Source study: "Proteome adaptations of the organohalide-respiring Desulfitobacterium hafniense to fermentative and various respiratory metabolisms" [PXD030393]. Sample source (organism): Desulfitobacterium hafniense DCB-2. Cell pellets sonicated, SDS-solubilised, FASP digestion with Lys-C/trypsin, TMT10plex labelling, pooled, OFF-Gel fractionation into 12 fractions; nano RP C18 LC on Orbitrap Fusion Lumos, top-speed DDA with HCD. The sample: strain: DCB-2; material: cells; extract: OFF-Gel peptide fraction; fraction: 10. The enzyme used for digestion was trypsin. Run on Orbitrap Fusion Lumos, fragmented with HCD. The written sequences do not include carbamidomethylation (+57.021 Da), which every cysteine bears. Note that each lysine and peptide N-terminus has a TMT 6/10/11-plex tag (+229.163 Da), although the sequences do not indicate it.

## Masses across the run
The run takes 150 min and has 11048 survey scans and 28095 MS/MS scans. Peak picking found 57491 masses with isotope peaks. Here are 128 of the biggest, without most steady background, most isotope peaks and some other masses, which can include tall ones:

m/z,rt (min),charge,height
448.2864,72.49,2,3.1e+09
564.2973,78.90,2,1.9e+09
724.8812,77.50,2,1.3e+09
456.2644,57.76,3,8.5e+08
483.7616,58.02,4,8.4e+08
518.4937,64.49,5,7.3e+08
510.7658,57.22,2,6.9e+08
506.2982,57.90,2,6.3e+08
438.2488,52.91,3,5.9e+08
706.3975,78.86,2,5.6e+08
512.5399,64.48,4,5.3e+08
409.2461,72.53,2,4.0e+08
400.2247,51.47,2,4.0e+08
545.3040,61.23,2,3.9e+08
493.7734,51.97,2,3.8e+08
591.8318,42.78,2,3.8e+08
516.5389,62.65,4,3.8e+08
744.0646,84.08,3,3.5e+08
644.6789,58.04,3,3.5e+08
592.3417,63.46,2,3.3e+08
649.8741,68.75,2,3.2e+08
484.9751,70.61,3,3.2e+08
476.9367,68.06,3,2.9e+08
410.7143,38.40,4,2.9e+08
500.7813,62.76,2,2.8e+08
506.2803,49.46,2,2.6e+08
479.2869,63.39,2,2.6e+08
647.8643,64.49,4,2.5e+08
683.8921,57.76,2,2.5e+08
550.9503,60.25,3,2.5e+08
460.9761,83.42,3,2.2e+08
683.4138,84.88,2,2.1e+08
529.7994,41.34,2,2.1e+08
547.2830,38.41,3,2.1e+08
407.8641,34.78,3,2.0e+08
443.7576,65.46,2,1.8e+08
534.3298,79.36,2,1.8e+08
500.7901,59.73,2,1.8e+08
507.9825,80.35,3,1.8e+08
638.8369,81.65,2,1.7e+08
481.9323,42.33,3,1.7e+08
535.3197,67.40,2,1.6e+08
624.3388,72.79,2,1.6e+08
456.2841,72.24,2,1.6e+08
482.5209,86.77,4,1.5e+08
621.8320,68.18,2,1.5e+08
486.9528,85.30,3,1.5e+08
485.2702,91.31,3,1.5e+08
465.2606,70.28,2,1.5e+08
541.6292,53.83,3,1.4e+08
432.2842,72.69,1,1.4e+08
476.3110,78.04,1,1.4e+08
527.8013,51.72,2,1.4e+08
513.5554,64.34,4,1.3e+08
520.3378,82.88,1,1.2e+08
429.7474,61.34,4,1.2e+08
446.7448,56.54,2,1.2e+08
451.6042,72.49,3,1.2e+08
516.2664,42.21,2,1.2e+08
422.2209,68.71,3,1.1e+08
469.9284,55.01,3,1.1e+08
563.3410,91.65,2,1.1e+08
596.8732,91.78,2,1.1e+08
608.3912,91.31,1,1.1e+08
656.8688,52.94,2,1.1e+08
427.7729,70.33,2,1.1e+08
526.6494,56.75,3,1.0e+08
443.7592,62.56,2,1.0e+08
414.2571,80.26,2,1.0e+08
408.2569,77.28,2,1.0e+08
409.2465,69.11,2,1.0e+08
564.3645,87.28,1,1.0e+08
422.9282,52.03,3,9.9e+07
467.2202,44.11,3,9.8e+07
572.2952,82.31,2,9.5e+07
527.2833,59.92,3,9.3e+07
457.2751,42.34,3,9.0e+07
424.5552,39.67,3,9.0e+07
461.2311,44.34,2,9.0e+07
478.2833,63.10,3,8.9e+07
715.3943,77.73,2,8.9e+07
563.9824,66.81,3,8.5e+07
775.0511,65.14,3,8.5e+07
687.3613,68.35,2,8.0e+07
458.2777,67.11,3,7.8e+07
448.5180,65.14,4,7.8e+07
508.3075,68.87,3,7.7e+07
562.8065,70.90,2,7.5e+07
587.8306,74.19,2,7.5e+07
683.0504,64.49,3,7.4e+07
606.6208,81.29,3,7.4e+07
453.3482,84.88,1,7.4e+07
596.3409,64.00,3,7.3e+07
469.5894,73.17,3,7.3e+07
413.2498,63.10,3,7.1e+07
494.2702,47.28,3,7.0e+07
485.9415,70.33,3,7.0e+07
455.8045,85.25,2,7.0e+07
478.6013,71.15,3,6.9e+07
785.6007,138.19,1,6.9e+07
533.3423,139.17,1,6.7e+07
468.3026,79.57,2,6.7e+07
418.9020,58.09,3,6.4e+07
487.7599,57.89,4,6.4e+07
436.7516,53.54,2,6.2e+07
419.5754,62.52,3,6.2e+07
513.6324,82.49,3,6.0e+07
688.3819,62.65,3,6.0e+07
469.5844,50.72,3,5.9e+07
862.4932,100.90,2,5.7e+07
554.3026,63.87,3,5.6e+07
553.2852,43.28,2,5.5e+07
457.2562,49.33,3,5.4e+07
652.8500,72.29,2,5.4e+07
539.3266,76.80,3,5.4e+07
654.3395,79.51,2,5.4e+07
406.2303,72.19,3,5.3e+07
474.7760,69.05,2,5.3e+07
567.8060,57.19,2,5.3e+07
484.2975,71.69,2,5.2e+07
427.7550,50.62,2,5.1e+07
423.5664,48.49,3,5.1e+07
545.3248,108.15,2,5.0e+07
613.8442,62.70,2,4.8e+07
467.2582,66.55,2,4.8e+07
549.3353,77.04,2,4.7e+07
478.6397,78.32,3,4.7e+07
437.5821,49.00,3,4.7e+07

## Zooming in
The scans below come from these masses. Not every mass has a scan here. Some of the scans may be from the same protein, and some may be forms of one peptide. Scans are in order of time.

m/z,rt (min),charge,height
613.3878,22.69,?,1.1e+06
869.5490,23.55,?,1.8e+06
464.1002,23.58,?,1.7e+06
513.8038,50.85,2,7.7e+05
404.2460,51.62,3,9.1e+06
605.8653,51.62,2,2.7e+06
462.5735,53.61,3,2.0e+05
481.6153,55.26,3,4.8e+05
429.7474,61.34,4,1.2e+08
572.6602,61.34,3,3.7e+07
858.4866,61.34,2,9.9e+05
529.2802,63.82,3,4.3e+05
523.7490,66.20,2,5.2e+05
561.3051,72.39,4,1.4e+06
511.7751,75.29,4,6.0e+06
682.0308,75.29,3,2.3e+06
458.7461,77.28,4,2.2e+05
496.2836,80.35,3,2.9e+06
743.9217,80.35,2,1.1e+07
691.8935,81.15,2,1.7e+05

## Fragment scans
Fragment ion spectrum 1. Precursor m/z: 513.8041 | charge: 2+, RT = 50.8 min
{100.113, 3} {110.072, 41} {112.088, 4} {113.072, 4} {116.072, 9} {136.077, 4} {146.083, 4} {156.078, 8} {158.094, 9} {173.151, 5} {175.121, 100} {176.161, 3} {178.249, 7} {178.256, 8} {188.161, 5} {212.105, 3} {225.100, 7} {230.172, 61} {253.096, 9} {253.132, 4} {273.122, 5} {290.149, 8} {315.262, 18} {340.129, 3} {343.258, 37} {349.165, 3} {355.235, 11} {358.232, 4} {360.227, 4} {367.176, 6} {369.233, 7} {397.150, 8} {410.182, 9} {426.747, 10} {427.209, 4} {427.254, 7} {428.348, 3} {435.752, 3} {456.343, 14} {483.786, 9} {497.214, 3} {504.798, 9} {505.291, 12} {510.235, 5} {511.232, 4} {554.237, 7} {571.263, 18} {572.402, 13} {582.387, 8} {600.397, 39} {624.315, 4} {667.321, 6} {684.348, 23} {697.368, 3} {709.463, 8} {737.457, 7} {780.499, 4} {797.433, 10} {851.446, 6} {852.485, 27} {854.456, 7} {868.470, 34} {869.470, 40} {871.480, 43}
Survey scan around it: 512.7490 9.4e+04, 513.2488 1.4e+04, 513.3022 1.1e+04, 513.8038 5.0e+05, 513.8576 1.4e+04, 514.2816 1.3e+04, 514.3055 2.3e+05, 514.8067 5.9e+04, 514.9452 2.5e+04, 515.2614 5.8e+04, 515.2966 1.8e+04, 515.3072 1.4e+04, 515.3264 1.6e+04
ID: LIGSHDR - strong
Marked peaks: 110.072 = imm(H), 112.088 = imm(R-NH3), 158.094 = y1-NH3, 175.121 = y1, 225.100 = int. SH, 230.172 = tag ion, 253.096 = int. HD, 273.122 = y2-NH3, 290.149 = y2, 315.262 = a1, 340.129 = int. SHD, 343.258 = b1, 360.227 = b5-H2O++, 369.233 = b5++, 397.150 = int. GSHD, 410.182 = y3-NH3, 426.747 = b6++, 427.209 = y3, 428.348 = a2, 456.343 = b2, 497.214 = y4-NH3, 504.798 = prec-H2O++, 505.291 = prec-NH3++, 554.237 = y5-NH3, 571.263 = y5, 572.402 = a4, 582.387 = b4-H2O, 600.397 = b4, 667.321 = y6-NH3, 684.348 = y6, 709.463 = a5, 737.457 = b5, 852.485 = b6

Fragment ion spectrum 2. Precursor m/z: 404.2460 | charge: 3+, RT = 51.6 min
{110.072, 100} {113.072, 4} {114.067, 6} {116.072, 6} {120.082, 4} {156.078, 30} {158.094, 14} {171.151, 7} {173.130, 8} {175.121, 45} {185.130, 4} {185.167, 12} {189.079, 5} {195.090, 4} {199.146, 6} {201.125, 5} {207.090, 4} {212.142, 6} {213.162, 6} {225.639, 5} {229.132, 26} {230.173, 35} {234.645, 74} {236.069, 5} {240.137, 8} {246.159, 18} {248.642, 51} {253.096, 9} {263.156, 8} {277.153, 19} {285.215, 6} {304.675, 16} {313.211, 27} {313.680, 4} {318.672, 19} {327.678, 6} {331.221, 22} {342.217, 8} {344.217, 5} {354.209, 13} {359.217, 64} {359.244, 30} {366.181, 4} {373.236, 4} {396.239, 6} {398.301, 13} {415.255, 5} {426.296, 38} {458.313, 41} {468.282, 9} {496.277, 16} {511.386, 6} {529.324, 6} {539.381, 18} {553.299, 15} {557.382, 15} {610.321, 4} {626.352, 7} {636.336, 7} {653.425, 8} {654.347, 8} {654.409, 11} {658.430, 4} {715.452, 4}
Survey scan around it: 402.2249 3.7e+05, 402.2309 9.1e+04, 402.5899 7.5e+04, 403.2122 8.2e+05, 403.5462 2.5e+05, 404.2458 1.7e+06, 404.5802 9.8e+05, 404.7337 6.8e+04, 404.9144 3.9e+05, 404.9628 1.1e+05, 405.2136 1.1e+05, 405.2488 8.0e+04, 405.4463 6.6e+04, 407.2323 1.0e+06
ID: EHGTVVIAR - very strong
Marked peaks: 110.072 = imm(H), 158.094 = y1-NH3, 171.151 = int. VV-CO, 173.130 = int. TV-CO, 175.121 = y1, 185.130 = int. IA, 185.167 = int. VI-CO, 195.090 = int. HG, 199.146 = int. VV, 201.125 = int. TV, 213.162 = int. VI, 229.132 = y2-NH3, 230.173 = tag ion, 246.159 = y2, 248.642 = b2++, 277.153 = b3++, 318.672 = b4-H2O++, 327.678 = b4++, 331.221 = a1, 342.217 = y3-NH3, 359.217 = b1, 359.244 = y3, 458.313 = y4, 468.282 = a2, 496.277 = b2, 553.299 = b3, 557.382 = y5, 626.352 = a4, 636.336 = b4-H2O, 654.347 = b4, 658.430 = y6, 715.452 = y7

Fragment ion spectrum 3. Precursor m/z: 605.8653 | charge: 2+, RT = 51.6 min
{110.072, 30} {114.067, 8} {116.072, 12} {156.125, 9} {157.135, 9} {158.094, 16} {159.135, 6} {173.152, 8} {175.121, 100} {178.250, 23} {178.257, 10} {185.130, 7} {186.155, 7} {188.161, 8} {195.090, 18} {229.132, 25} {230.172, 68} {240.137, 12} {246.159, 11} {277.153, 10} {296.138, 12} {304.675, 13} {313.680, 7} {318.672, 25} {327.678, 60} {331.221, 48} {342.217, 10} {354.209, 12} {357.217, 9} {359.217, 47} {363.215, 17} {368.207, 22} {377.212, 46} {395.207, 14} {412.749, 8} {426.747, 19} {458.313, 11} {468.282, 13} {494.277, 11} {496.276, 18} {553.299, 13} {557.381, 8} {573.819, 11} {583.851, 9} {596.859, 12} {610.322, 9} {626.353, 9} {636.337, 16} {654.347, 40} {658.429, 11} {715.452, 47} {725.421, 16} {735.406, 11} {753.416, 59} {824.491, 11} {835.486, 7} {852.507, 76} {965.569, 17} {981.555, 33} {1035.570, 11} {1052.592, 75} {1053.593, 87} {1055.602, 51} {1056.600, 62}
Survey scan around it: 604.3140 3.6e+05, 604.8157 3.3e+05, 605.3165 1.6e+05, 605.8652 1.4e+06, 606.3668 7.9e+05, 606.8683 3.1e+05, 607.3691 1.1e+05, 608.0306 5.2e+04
The same neutral mass as scan 2, in a different charge state and at about the same time. Recurring here: scan 2's b4, b4++, y1, y2, y4, y5, y6 and y7.
ID: EHGTVVIAR - very strong
Marked peaks: 110.072 = imm(H), 157.135 = int. IA-CO, 158.094 = y1-NH3, 175.121 = y1, 185.130 = int. IA, 195.090 = int. HG, 229.132 = y2-NH3, 230.172 = tag ion, 246.159 = y2, 296.138 = int. HGT, 318.672 = b4-H2O++, 327.678 = b4++, 331.221 = a1, 342.217 = y3-NH3, 357.217 = int. GTVV, 359.217 = b1, 368.207 = b5-H2O++, 377.212 = b5++, 395.207 = int. HGTV, 426.747 = b6++, 458.313 = y4, 468.282 = a2, 496.276 = b2, 553.299 = b3, 557.381 = y5, 596.859 = prec-H2O++, 626.353 = a4, 636.337 = b4-H2O, 654.347 = b4, 658.429 = y6, 715.452 = y7, 725.421 = a5, 735.406 = b5-H2O, 753.416 = b5, 835.486 = y8-NH3, 852.507 = y8, 965.569 = b7

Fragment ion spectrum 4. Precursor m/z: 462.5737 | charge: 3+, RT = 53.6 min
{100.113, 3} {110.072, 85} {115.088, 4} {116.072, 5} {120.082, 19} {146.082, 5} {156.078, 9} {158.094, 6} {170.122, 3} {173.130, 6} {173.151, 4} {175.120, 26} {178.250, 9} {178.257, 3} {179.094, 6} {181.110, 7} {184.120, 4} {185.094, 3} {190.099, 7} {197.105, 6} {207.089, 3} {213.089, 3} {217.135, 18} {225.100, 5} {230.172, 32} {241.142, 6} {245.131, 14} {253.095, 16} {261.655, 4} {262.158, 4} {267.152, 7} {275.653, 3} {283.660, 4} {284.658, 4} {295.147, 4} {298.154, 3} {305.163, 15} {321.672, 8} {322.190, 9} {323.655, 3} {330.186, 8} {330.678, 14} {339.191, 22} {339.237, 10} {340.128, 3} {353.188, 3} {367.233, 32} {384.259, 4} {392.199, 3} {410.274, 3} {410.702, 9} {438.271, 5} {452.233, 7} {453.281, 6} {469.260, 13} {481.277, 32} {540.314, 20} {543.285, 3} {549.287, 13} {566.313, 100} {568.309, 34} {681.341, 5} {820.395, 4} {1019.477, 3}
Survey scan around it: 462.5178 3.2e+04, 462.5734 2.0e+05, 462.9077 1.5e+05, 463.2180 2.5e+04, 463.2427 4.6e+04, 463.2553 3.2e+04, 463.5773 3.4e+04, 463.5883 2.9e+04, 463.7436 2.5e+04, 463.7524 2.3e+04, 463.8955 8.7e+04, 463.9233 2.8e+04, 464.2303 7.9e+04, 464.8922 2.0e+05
ID: HNSHDPFFR - very strong
Marked peaks: 110.072 = imm(H), 120.082 = imm(F), 158.094 = y1-NH3, 175.120 = y1, 184.120 = b1++, 185.094 = int. DP-CO, 197.105 = int. SH-CO, 207.089 = int. SH-H2O, 213.089 = int. DP, 217.135 = int. PF-CO, 225.100 = int. SH, 230.172 = tag ion, 241.142 = b2++, 245.131 = int. PF, 253.095 = int. HD, 267.152 = int. FF-CO, 275.653 = b3-H2O++, 283.660 = y4++, 284.658 = b3++, 295.147 = int. FF, 305.163 = y2-NH3, 322.190 = y2, 339.237 = a1, 340.128 = int. SHD, 353.188 = b4++, 367.233 = b1, 392.199 = int. PFF, 410.702 = b5++, 452.233 = y3-NH3, 453.281 = a2, 469.260 = y3, 481.277 = b2, 540.314 = a3, 549.287 = y4-NH3, 566.313 = y4, 568.309 = b3, 681.341 = y5, 820.395 = b5, 1019.477 = y8

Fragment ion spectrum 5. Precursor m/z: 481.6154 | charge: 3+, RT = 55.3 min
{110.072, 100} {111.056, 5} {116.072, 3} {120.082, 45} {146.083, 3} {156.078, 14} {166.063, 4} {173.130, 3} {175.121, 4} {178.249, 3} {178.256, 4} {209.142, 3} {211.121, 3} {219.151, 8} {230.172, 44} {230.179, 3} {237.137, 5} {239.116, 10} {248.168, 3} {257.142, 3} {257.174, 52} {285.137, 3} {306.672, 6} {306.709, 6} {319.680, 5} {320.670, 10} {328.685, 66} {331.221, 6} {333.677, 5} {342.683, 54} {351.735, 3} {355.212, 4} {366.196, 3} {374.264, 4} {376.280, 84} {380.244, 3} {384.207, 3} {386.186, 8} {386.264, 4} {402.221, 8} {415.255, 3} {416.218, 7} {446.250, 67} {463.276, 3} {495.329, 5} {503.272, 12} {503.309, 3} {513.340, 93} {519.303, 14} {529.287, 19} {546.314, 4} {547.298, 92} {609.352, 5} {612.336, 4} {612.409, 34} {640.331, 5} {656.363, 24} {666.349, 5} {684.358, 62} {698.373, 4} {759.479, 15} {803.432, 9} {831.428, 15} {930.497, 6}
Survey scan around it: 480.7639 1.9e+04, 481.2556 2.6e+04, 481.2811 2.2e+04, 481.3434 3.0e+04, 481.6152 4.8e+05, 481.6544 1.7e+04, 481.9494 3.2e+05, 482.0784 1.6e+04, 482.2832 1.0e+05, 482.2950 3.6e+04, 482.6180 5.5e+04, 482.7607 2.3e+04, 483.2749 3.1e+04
ID: TDTHFVHK - very strong
Marked peaks: 110.072 = imm(H), 120.082 = imm(F), 209.142 = int. VH-CO, 211.121 = int. TH-CO, 230.172 = tag ion, 237.137 = int. VH, 239.116 = int. TH, 257.142 = int. HF-CO, 257.174 = y2++, 285.137 = int. HF, 306.709 = y3++, 331.221 = b1, 333.677 = b4-H2O++, 342.683 = b4++, 376.280 = y1, 380.244 = y4++, 384.207 = int. HFV, 386.186 = int. THF, 416.218 = b5++, 446.250 = b2, 495.329 = y2-H2O, 513.340 = y2, 519.303 = a3, 529.287 = b3-H2O, 547.298 = b3, 612.409 = y3, 656.363 = a4, 666.349 = b4-H2O, 684.358 = b4, 759.479 = y4, 803.432 = a5, 831.428 = b5, 930.497 = b6

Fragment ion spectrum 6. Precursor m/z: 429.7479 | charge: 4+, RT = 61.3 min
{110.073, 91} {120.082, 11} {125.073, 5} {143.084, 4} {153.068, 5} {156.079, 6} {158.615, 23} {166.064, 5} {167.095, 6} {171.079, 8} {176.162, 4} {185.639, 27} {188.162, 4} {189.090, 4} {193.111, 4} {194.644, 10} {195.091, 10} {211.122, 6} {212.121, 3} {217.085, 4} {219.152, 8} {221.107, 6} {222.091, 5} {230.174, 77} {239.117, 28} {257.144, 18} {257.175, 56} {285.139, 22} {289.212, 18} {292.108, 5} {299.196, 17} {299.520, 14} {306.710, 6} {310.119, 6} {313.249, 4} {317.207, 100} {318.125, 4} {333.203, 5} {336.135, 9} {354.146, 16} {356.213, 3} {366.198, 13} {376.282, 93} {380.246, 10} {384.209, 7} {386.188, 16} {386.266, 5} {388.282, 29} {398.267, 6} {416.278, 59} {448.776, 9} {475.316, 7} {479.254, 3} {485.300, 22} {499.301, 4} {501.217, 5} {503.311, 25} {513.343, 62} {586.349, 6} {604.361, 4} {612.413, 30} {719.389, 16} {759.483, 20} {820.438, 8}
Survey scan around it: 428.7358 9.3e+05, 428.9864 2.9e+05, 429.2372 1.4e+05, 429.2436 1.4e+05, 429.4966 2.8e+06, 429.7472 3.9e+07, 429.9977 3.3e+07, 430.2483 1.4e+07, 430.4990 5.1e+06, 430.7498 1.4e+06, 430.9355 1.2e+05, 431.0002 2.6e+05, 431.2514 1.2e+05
Relative to scan 5, this peptide measures about 273.14 Da heavier. Recurring here: that scan's y1, y2, y2++, y3, y3++, y4 and y4++. Moved by the same mass, divided by the ion's charge: that scan's b1 to 604.361 (b4 here), b2 to 719.389 (b5 here), b3 to 820.438 (b6 here), b4++ to 479.254 (b7++ here).
ID: SVSTDTHFVHK - very strong
Marked peaks: 110.073 = imm(H), 120.082 = imm(F), 171.079 = int. ST-H2O, 189.090 = int. ST, 211.122 = int. TH-CO, 217.085 = int. TD, 221.107 = int. TH-H2O, 230.174 = tag ion, 239.117 = int. TH, 257.144 = int. HF-CO, 257.175 = y2++, 285.139 = int. HF, 289.212 = a1, 299.520 = y5+++, 306.710 = y3++, 317.207 = b1, 333.203 = y6+++, 336.135 = int. DTH-H2O, 354.146 = int. DTH, 376.282 = y1, 380.246 = y4++, 384.209 = int. HFV, 386.188 = int. THF, 388.282 = a2, 398.267 = b2-H2O, 416.278 = b2, 448.776 = y5++, 475.316 = a3, 479.254 = b7++, 485.300 = b3-H2O, 499.301 = y6++, 501.217 = int. DTHF, 503.311 = b3, 513.343 = y2, 586.349 = b4-H2O, 604.361 = b4, 612.413 = y3, 719.389 = b5, 759.483 = y4, 820.438 = b6

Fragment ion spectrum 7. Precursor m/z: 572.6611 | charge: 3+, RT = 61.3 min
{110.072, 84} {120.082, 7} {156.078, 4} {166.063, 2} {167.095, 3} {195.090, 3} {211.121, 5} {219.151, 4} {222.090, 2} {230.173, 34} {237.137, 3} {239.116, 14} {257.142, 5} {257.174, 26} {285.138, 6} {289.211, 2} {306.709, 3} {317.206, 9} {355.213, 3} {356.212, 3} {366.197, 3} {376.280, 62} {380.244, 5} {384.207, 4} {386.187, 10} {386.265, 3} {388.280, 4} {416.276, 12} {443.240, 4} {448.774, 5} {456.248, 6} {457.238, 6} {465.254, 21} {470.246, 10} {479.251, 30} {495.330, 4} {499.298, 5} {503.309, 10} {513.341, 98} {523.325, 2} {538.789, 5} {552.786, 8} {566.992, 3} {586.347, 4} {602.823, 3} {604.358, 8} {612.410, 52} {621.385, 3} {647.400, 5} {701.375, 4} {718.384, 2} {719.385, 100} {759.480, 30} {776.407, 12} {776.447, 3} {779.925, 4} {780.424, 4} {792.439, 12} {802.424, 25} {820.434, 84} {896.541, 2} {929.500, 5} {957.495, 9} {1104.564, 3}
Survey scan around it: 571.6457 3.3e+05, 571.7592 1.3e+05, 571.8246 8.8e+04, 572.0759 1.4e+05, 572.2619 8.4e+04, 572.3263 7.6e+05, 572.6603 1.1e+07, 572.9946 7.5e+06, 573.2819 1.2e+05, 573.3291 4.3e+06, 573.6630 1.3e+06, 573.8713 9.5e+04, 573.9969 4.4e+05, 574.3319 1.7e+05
The same neutral mass as scan 6, in a different charge state and at about the same time. The peaks in common include scan 6's y2, y2++, y3, y3++, y4, y4++, y5++ and y6++.
ID: SVSTDTHFVHK - very strong
Marked peaks: 110.072 = imm(H), 120.082 = imm(F), 211.121 = int. TH-CO, 230.173 = tag ion, 237.137 = int. VH, 239.116 = int. TH, 257.142 = int. HF-CO, 257.174 = y2++, 285.138 = int. HF, 289.211 = a1, 306.709 = y3++, 317.206 = b1, 376.280 = y1, 380.244 = y4++, 384.207 = int. HFV, 386.187 = int. THF, 388.280 = a2, 416.276 = b2, 448.774 = y5++, 470.246 = b7-H2O++, 479.251 = b7++, 495.330 = y2-H2O, 499.298 = y6++, 503.309 = b3, 513.341 = y2, 552.786 = b8++, 586.347 = b4-H2O, 604.358 = b4, 612.410 = y3, 701.375 = b5-H2O, 719.385 = b5, 759.480 = y4, 792.439 = a6, 802.424 = b6-H2O, 820.434 = b6, 896.541 = y5, 929.500 = a7, 957.495 = b7, 1104.564 = b8

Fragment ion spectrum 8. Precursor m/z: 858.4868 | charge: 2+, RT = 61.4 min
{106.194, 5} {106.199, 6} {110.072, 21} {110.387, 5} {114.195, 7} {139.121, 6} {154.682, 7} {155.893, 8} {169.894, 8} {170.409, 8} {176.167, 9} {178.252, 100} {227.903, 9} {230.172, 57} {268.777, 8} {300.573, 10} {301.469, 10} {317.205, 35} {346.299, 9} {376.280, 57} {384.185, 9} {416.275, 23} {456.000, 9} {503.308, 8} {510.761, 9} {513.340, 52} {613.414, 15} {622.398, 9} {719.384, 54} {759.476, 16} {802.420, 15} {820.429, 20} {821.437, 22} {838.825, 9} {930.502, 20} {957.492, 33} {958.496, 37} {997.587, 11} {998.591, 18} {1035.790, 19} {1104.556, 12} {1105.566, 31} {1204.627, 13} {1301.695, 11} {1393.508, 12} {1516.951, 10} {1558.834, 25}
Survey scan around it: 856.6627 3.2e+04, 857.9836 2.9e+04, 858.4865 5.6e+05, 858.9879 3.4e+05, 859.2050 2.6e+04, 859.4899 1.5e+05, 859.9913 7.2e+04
Same neutral mass as scan 7, in a different charge state and at about the same time. The peaks in common include that scan's b3, b5, b6, b7, b8, y1, y2 and y4.
ID: SVSTDTHFVHK - very strong
Marked peaks: 110.072 = imm(H), 230.172 = tag ion, 317.205 = b1, 376.280 = y1, 416.275 = b2, 503.308 = b3, 513.340 = y2, 719.384 = b5, 759.476 = y4, 802.420 = b6-H2O, 820.429 = b6, 957.492 = b7, 958.496 = b7 13C, 997.587 = y6, 1104.556 = b8

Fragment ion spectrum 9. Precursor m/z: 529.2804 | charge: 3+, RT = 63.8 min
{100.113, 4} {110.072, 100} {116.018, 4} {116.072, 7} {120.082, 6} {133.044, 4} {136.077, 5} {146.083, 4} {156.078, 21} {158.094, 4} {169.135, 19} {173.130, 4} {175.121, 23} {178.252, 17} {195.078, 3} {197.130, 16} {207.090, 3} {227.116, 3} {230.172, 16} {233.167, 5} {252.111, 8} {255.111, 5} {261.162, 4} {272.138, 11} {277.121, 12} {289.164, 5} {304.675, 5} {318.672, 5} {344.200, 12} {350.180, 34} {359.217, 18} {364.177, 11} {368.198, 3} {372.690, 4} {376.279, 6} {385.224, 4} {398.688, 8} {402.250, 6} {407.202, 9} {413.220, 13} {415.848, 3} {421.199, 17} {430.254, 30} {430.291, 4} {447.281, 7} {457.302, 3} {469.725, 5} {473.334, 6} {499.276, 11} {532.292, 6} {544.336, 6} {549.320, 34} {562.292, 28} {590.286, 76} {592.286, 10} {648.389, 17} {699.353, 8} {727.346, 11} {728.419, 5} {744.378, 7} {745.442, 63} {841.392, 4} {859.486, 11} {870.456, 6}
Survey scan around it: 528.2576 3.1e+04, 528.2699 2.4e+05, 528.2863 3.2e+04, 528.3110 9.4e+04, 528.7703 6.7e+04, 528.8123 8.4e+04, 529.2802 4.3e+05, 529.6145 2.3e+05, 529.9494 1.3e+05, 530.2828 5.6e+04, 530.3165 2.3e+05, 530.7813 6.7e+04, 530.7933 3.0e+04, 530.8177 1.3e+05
ID: EACHNPVFLNR - very strong
Marked peaks: 110.072 = imm(H), 120.082 = imm(F), 133.044 = imm(C(cam)), 158.094 = y1-NH3, 169.135 = int. PV-CO, 175.121 = y1, 197.130 = int. PV, 230.172 = tag ion, 233.167 = int. FL-CO, 252.111 = int. HN, 261.162 = int. FL, 272.138 = y2-NH3, 289.164 = y2, 344.200 = int. PVF, 359.217 = b1, 364.177 = b4++, 385.224 = y3-NH3, 402.250 = y3, 421.199 = b5++, 430.254 = b2, 469.725 = b6++, 532.292 = y4-NH3, 549.320 = y4, 562.292 = a3, 590.286 = b3, 648.389 = y5, 699.353 = a4, 727.346 = b4, 728.419 = y6-NH3, 745.442 = y6, 841.392 = b5, 859.486 = y7

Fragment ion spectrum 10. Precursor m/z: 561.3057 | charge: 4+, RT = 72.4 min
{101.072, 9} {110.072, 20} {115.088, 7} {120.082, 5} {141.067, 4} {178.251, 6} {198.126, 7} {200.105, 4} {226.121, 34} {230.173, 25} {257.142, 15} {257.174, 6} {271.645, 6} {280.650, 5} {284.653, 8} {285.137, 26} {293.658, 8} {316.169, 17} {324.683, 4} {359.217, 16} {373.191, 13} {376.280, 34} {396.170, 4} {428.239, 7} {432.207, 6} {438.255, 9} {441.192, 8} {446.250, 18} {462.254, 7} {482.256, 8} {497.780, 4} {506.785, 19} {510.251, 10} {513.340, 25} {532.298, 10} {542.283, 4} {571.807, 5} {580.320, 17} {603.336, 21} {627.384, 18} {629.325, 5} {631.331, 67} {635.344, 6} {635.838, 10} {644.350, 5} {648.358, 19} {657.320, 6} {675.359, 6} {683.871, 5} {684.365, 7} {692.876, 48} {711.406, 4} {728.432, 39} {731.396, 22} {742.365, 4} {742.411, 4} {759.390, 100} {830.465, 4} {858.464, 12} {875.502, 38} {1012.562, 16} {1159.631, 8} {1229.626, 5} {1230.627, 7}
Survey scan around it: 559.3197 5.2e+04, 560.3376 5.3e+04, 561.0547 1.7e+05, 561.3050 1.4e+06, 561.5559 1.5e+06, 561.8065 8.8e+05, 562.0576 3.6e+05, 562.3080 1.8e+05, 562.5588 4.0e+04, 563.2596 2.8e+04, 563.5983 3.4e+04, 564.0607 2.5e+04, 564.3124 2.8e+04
ID: ESNAQVPQFHFTNHK - very strong
Marked peaks: 101.072 = imm(Q), 110.072 = imm(H), 120.082 = imm(F), 198.126 = int. PQ-CO, 200.105 = int. AQ, 226.121 = int. PQ, 230.173 = tag ion, 257.142 = int. FH-CO, 257.174 = y2++, 285.137 = int. FH, 359.217 = b1, 373.191 = int. PQF, 376.280 = y1, 428.239 = b2-H2O, 432.207 = int. FHF, 438.255 = y5++, 446.250 = b2, 462.254 = y9+++, 497.780 = y6-H2O++, 506.785 = y6++, 510.251 = int. PQFH, 513.340 = y2, 532.298 = a3, 542.283 = b3-H2O, 571.807 = y7-NH3++, 580.320 = y7++, 603.336 = a4, 627.384 = y3, 631.331 = b4, 635.344 = y8-H2O++, 635.838 = y8-NH3++, 644.350 = y8++, 657.320 = int. PQFHF, 683.871 = y9-H2O++, 684.365 = y9-NH3++, 692.876 = y9++, 711.406 = y4-NH3, 728.432 = y4, 731.396 = a5, 742.365 = b5-NH3, 742.411 = y10++, 759.390 = b5, 830.465 = a6, 858.464 = b6, 875.502 = y5, 1012.562 = y6, 1159.631 = y7

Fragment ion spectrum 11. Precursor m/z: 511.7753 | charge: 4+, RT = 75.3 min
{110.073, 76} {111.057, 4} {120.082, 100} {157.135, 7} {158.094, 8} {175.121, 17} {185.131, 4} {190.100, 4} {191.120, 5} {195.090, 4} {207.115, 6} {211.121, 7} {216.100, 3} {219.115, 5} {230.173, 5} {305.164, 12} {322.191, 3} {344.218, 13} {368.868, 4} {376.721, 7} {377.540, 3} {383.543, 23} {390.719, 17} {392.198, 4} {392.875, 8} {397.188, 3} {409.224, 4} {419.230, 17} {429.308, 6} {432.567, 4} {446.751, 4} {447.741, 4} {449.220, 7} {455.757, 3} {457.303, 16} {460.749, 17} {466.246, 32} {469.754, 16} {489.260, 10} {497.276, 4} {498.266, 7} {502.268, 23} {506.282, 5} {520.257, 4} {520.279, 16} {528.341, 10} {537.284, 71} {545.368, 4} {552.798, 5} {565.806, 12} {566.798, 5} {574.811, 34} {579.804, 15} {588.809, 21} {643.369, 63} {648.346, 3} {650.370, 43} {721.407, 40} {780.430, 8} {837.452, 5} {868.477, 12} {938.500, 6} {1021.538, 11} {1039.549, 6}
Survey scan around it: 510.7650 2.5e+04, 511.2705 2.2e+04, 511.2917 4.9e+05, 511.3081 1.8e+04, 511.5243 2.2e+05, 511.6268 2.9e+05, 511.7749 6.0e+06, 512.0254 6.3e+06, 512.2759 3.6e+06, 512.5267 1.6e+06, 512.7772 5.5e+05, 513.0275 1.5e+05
ID: NLADHGTTHFAIAGSFR - very strong
Marked peaks: 110.073 = imm(H), 120.082 = imm(F), 157.135 = int. LA-CO, 158.094 = y1-NH3, 175.121 = y1, 185.131 = int. LA, 191.120 = int. FA-CO, 195.090 = int. HG, 216.100 = int. AGS, 219.115 = int. FA, 230.173 = tag ion, 305.164 = y2-NH3, 322.191 = y2, 344.218 = b1, 390.719 = b5++, 392.198 = y3-NH3, 392.875 = b9+++, 397.188 = int. HGTT, 409.224 = y3, 419.230 = b6++, 429.308 = a2, 449.220 = y4-NH3, 457.303 = b2, 460.749 = b7-H2O++, 466.246 = y4, 469.754 = b7++, 520.257 = y5-NH3, 520.279 = b8++, 528.341 = b3, 537.284 = y5, 579.804 = b9-H2O++, 588.809 = b9++, 643.369 = b4, 650.370 = y6, 721.407 = y7, 780.430 = b5, 837.452 = b6, 868.477 = y8, 938.500 = b7, 1021.538 = b8-H2O, 1039.549 = b8

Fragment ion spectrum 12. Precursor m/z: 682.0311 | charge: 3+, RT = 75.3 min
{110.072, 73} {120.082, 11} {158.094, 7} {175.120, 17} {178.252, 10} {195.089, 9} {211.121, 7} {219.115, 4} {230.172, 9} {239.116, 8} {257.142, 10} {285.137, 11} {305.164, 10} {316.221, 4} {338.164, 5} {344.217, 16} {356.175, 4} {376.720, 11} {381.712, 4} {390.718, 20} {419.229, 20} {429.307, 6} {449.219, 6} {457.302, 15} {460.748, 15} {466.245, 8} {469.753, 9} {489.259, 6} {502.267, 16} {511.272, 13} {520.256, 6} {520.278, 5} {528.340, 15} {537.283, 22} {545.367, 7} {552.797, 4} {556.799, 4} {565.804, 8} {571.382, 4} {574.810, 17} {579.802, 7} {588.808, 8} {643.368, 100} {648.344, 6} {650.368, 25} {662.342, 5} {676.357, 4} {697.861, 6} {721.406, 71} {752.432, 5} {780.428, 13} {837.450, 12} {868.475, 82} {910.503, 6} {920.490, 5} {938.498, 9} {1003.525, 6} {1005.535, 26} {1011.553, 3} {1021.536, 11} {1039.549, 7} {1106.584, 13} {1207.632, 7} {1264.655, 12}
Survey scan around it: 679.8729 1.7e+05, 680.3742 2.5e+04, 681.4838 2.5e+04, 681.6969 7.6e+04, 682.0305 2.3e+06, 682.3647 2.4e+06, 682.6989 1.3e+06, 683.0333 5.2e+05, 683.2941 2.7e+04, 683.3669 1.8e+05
The same neutral mass as scan 11, at another charge and at about the same time. Recurring here: that scan's b8++, b9++, y1, y4, y5, y6, y7 and y8.
ID: NLADHGTTHFAIAGSFR - very strong
Marked peaks: 110.072 = imm(H), 120.082 = imm(F), 158.094 = y1-NH3, 175.120 = y1, 195.089 = int. HG, 211.121 = int. TH-CO, 219.115 = int. FA, 230.172 = tag ion, 239.116 = int. TH, 257.142 = int. HF-CO, 285.137 = int. HF, 305.164 = y2-NH3, 316.221 = a1, 344.217 = b1, 356.175 = int. HFA, 381.712 = b5-H2O++, 390.718 = b5++, 419.229 = b6++, 429.307 = a2, 449.219 = y4-NH3, 457.302 = b2, 460.748 = b7-H2O++, 466.245 = y4, 469.753 = b7++, 511.272 = b8-H2O++, 520.256 = y5-NH3, 520.278 = b8++, 528.340 = b3, 537.283 = y5, 579.802 = b9-H2O++, 588.808 = b9++, 643.368 = b4, 650.368 = y6, 662.342 = b10++, 676.357 = prec-NH3+++, 697.861 = b11++, 721.406 = y7, 752.432 = a5, 780.428 = b5, 837.450 = b6, 868.475 = y8, 910.503 = a7, 920.490 = b7-H2O, 938.498 = b7, 1005.535 = y9, 1011.553 = a8, 1021.536 = b8-H2O, 1039.549 = b8, 1106.584 = y10, 1207.632 = y11, 1264.655 = y12

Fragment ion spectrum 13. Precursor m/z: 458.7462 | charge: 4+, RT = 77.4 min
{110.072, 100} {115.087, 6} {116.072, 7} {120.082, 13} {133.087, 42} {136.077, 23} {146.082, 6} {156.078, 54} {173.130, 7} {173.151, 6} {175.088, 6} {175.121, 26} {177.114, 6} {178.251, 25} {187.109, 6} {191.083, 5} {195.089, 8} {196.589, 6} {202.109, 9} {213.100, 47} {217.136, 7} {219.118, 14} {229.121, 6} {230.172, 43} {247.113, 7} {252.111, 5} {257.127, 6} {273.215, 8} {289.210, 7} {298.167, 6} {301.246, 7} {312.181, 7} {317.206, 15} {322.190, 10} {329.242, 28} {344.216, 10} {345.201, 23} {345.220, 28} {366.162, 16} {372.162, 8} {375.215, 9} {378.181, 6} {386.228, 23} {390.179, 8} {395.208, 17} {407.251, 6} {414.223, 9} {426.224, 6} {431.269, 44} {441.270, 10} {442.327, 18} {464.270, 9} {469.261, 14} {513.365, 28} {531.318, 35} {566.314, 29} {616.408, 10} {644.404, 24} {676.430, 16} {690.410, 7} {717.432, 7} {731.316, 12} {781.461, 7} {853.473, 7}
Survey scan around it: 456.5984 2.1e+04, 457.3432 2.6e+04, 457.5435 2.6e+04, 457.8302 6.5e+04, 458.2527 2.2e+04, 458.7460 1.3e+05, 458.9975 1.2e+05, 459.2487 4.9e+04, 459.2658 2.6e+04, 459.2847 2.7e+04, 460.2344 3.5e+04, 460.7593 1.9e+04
Against scan 4, this peptide measures about 446.26 Da heavier. Recurring here: that scan's y1, y2, y3 and y4. Moved by the same mass, divided by the ion's charge: scan 4's b1++ to 407.251 (b5++ here), b2++ to 464.270 (b6++ here).
ID: VLAYHNSHDPFFR - very strong
Marked peaks: 110.072 = imm(H), 120.082 = imm(F), 136.077 = imm(Y), 175.121 = y1, 230.172 = tag ion, 301.246 = a1, 322.190 = y2, 329.242 = b1, 407.251 = b5++, 442.327 = b2, 464.270 = b6++, 469.261 = y3, 513.365 = b3, 566.314 = y4, 676.430 = b4

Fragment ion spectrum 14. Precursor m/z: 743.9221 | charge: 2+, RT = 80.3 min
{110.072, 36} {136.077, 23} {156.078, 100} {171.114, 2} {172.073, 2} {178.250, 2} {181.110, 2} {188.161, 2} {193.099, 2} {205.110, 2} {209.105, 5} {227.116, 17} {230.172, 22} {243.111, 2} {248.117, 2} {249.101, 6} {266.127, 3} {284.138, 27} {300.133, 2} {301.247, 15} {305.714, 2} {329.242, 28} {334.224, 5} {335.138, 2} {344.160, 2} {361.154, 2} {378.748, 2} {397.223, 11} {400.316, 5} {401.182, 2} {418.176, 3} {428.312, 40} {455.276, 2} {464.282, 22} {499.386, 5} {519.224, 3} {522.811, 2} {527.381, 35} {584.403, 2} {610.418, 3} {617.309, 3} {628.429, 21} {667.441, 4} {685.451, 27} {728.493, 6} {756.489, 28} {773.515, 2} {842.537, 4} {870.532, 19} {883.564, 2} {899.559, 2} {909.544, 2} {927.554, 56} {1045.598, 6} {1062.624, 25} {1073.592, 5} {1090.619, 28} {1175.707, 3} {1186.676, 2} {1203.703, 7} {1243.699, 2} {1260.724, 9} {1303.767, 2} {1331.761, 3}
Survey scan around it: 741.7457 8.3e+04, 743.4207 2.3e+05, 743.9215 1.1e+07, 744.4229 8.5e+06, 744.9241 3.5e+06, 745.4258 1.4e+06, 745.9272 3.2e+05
ID: VVVTGANGYIGAH - very strong
Marked peaks: 110.072 = imm(H), 136.077 = imm(Y), 156.078 = y1, 171.114 = int. IG, 172.073 = int. NG, 209.105 = y2-H2O, 227.116 = y2, 230.172 = tag ion, 243.111 = int. GAN, 266.127 = y3-H2O, 284.138 = y3, 300.133 = int. GANG, 301.247 = a1, 329.242 = b1, 335.138 = int. NGY, 344.160 = int. TGAN, 397.223 = y4, 400.316 = a2, 428.312 = b2, 499.386 = a3, 527.381 = b3, 610.418 = b4-H2O, 617.309 = y6, 628.429 = b4, 667.441 = b5-H2O, 685.451 = b5, 728.493 = a6, 756.489 = b6, 842.537 = a7, 870.532 = b7, 899.559 = a8, 909.544 = b8-H2O, 927.554 = b8, 1062.624 = a9, 1073.592 = b9-NH3, 1090.619 = b9, 1175.707 = a10, 1186.676 = b10-NH3, 1203.703 = b10, 1243.699 = b11-NH3, 1260.724 = b11, 1303.767 = a12, 1331.761 = b12

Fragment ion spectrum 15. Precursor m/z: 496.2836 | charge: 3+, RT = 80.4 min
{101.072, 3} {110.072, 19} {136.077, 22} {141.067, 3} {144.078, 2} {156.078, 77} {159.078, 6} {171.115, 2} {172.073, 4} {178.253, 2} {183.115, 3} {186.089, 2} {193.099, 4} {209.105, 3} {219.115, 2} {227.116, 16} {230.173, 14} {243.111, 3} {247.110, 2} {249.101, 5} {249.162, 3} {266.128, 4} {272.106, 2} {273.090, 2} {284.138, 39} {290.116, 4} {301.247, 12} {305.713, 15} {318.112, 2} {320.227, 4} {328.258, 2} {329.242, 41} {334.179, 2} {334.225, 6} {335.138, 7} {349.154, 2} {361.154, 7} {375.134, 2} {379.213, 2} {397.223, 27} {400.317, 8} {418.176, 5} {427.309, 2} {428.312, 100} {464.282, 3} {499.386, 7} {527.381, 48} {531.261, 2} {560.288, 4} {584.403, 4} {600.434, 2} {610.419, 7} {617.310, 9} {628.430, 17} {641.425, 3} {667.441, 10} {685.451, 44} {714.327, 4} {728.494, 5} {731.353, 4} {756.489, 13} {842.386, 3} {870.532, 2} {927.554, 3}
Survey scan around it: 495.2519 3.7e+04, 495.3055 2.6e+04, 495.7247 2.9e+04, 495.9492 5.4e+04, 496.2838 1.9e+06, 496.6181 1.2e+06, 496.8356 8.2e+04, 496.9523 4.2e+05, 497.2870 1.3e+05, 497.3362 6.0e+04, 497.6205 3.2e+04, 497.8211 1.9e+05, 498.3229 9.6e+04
The same neutral mass as scan 14, in a different charge state and at about the same time. Recurring here: scan 14's b6, b7, b8, y1, y2, y3, y4 and y6.
ID: VVVTGANGYIGAH - very strong
Marked peaks: 110.072 = imm(H), 136.077 = imm(Y), 141.067 = int. TG-H2O, 144.078 = int. NG-CO, 156.078 = y1, 159.078 = int. TG, 171.115 = int. IG, 172.073 = int. NG, 186.089 = int. AN, 209.105 = y2-H2O, 227.116 = y2, 230.173 = tag ion, 243.111 = int. GAN, 266.128 = y3-H2O, 284.138 = y3, 301.247 = a1, 329.242 = b1, 334.179 = int. GYI, 335.138 = int. NGY, 379.213 = y4-H2O, 397.223 = y4, 400.317 = a2, 428.312 = b2, 499.386 = a3, 527.381 = b3, 560.288 = y5, 600.434 = a4, 610.419 = b4-H2O, 617.310 = y6, 628.430 = b4, 667.441 = b5-H2O, 685.451 = b5, 714.327 = y7-NH3, 728.494 = a6, 731.353 = y7, 756.489 = b6, 842.386 = y9-NH3, 870.532 = b7, 927.554 = b8

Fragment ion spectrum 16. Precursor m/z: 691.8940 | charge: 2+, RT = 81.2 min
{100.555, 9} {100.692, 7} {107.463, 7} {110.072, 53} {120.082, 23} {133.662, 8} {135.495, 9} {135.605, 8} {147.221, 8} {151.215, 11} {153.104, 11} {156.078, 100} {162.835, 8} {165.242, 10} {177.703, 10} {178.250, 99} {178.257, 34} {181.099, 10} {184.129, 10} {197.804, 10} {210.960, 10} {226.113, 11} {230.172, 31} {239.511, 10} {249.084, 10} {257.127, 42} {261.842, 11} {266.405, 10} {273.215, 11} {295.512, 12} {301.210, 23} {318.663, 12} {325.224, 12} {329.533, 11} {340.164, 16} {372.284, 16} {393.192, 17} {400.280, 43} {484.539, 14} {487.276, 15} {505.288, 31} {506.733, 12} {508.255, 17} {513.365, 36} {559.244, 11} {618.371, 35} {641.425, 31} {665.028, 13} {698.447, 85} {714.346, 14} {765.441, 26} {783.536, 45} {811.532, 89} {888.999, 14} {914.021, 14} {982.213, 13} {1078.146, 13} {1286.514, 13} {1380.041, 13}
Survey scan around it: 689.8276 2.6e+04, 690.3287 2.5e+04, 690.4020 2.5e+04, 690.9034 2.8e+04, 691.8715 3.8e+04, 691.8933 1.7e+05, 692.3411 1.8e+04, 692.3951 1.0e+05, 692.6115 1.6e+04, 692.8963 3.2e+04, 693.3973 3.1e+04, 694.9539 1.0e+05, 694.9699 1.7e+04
ID: AVLQGLPAM[Oxidation]TH - strong; alternatively AVLQGLP[Oxidation]AMTH - very weak
The peaks do not settle the modification site.
Marked peaks, assuming the first: 110.072 = imm(H), 156.078 = y1, 230.172 = tag ion, 257.127 = y2, 273.215 = a1, 301.210 = b1, 340.164 = y3-CH4SO, 372.284 = a2, 400.280 = b2, 508.255 = y5-CH4SO, 513.365 = b3, 641.425 = b4, 698.447 = b5, 783.536 = a6, 811.532 = b6

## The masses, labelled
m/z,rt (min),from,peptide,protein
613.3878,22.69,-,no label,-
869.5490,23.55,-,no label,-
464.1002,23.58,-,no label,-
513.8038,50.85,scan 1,LIGSHDR,4-alpha-glucanotransferase (B8G1G2)
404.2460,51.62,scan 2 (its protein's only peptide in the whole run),EHGTVVIAR,birA (rests on one peptide)
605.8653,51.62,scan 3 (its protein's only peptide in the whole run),EHGTVVIAR,birA (rests on one peptide)
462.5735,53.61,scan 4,HNSHDPFFR,4-alpha-glucanotransferase (B8G1G2)
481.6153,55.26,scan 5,TDTHFVHK,Alkyl hydroperoxide reductase C (B8FTZ4)
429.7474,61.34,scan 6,SVSTDTHFVHK,Alkyl hydroperoxide reductase C (B8FTZ4)
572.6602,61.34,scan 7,SVSTDTHFVHK,Alkyl hydroperoxide reductase C (B8FTZ4)
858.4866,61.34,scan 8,SVSTDTHFVHK,Alkyl hydroperoxide reductase C (B8FTZ4)
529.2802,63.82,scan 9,EACHNPVFLNR,Molybdopterin oxidoreductase (B8FXT6)
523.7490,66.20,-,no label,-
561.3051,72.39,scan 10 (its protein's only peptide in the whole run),ESNAQVPQFHFTNHK,DUF3231 family protein (B8FNW3) (rests on one peptide)
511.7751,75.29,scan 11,NLADHGTTHFAIAGSFR,NAD-dependent epimerase/dehydratase (B8FVR4)
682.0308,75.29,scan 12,NLADHGTTHFAIAGSFR,NAD-dependent epimerase/dehydratase (B8FVR4)
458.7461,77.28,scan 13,VLAYHNSHDPFFR,4-alpha-glucanotransferase (B8G1G2)
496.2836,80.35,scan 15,VVVTGANGYIGAH,NAD-dependent epimerase/dehydratase (B8FVR4)
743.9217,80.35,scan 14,VVVTGANGYIGAH,NAD-dependent epimerase/dehydratase (B8FVR4)
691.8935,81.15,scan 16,AVLQGLPAM[Oxidation]TH (site uncertain),Molybdopterin oxidoreductase (B8FXT6)

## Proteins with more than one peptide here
- Scans 1, 4 and 13: 3 peptides of 4-alpha-glucanotransferase (Dhaf_3195, B8G1G2). These scans cover residues 2-14 and 478-484 of its 1193 residues.
- Scans 5, 6, 7 and 8: 2 peptides of Alkyl hydroperoxide reductase C (Dhaf_0476, B8FTZ4). These scans cover residues 70-80 of its 187 residues.
- Scans 9 and 16: 2 peptides of Molybdopterin oxidoreductase (Dhaf_4690, B8FXT6). These scans cover residues 485-495 and 748-758 of its 863 residues.
- Scans 11, 12, 14 and 15: 2 peptides of NAD-dependent epimerase/dehydratase (Dhaf_4463, B8FVR4). These scans cover residues 5-17 and 100-116 of its 285 residues.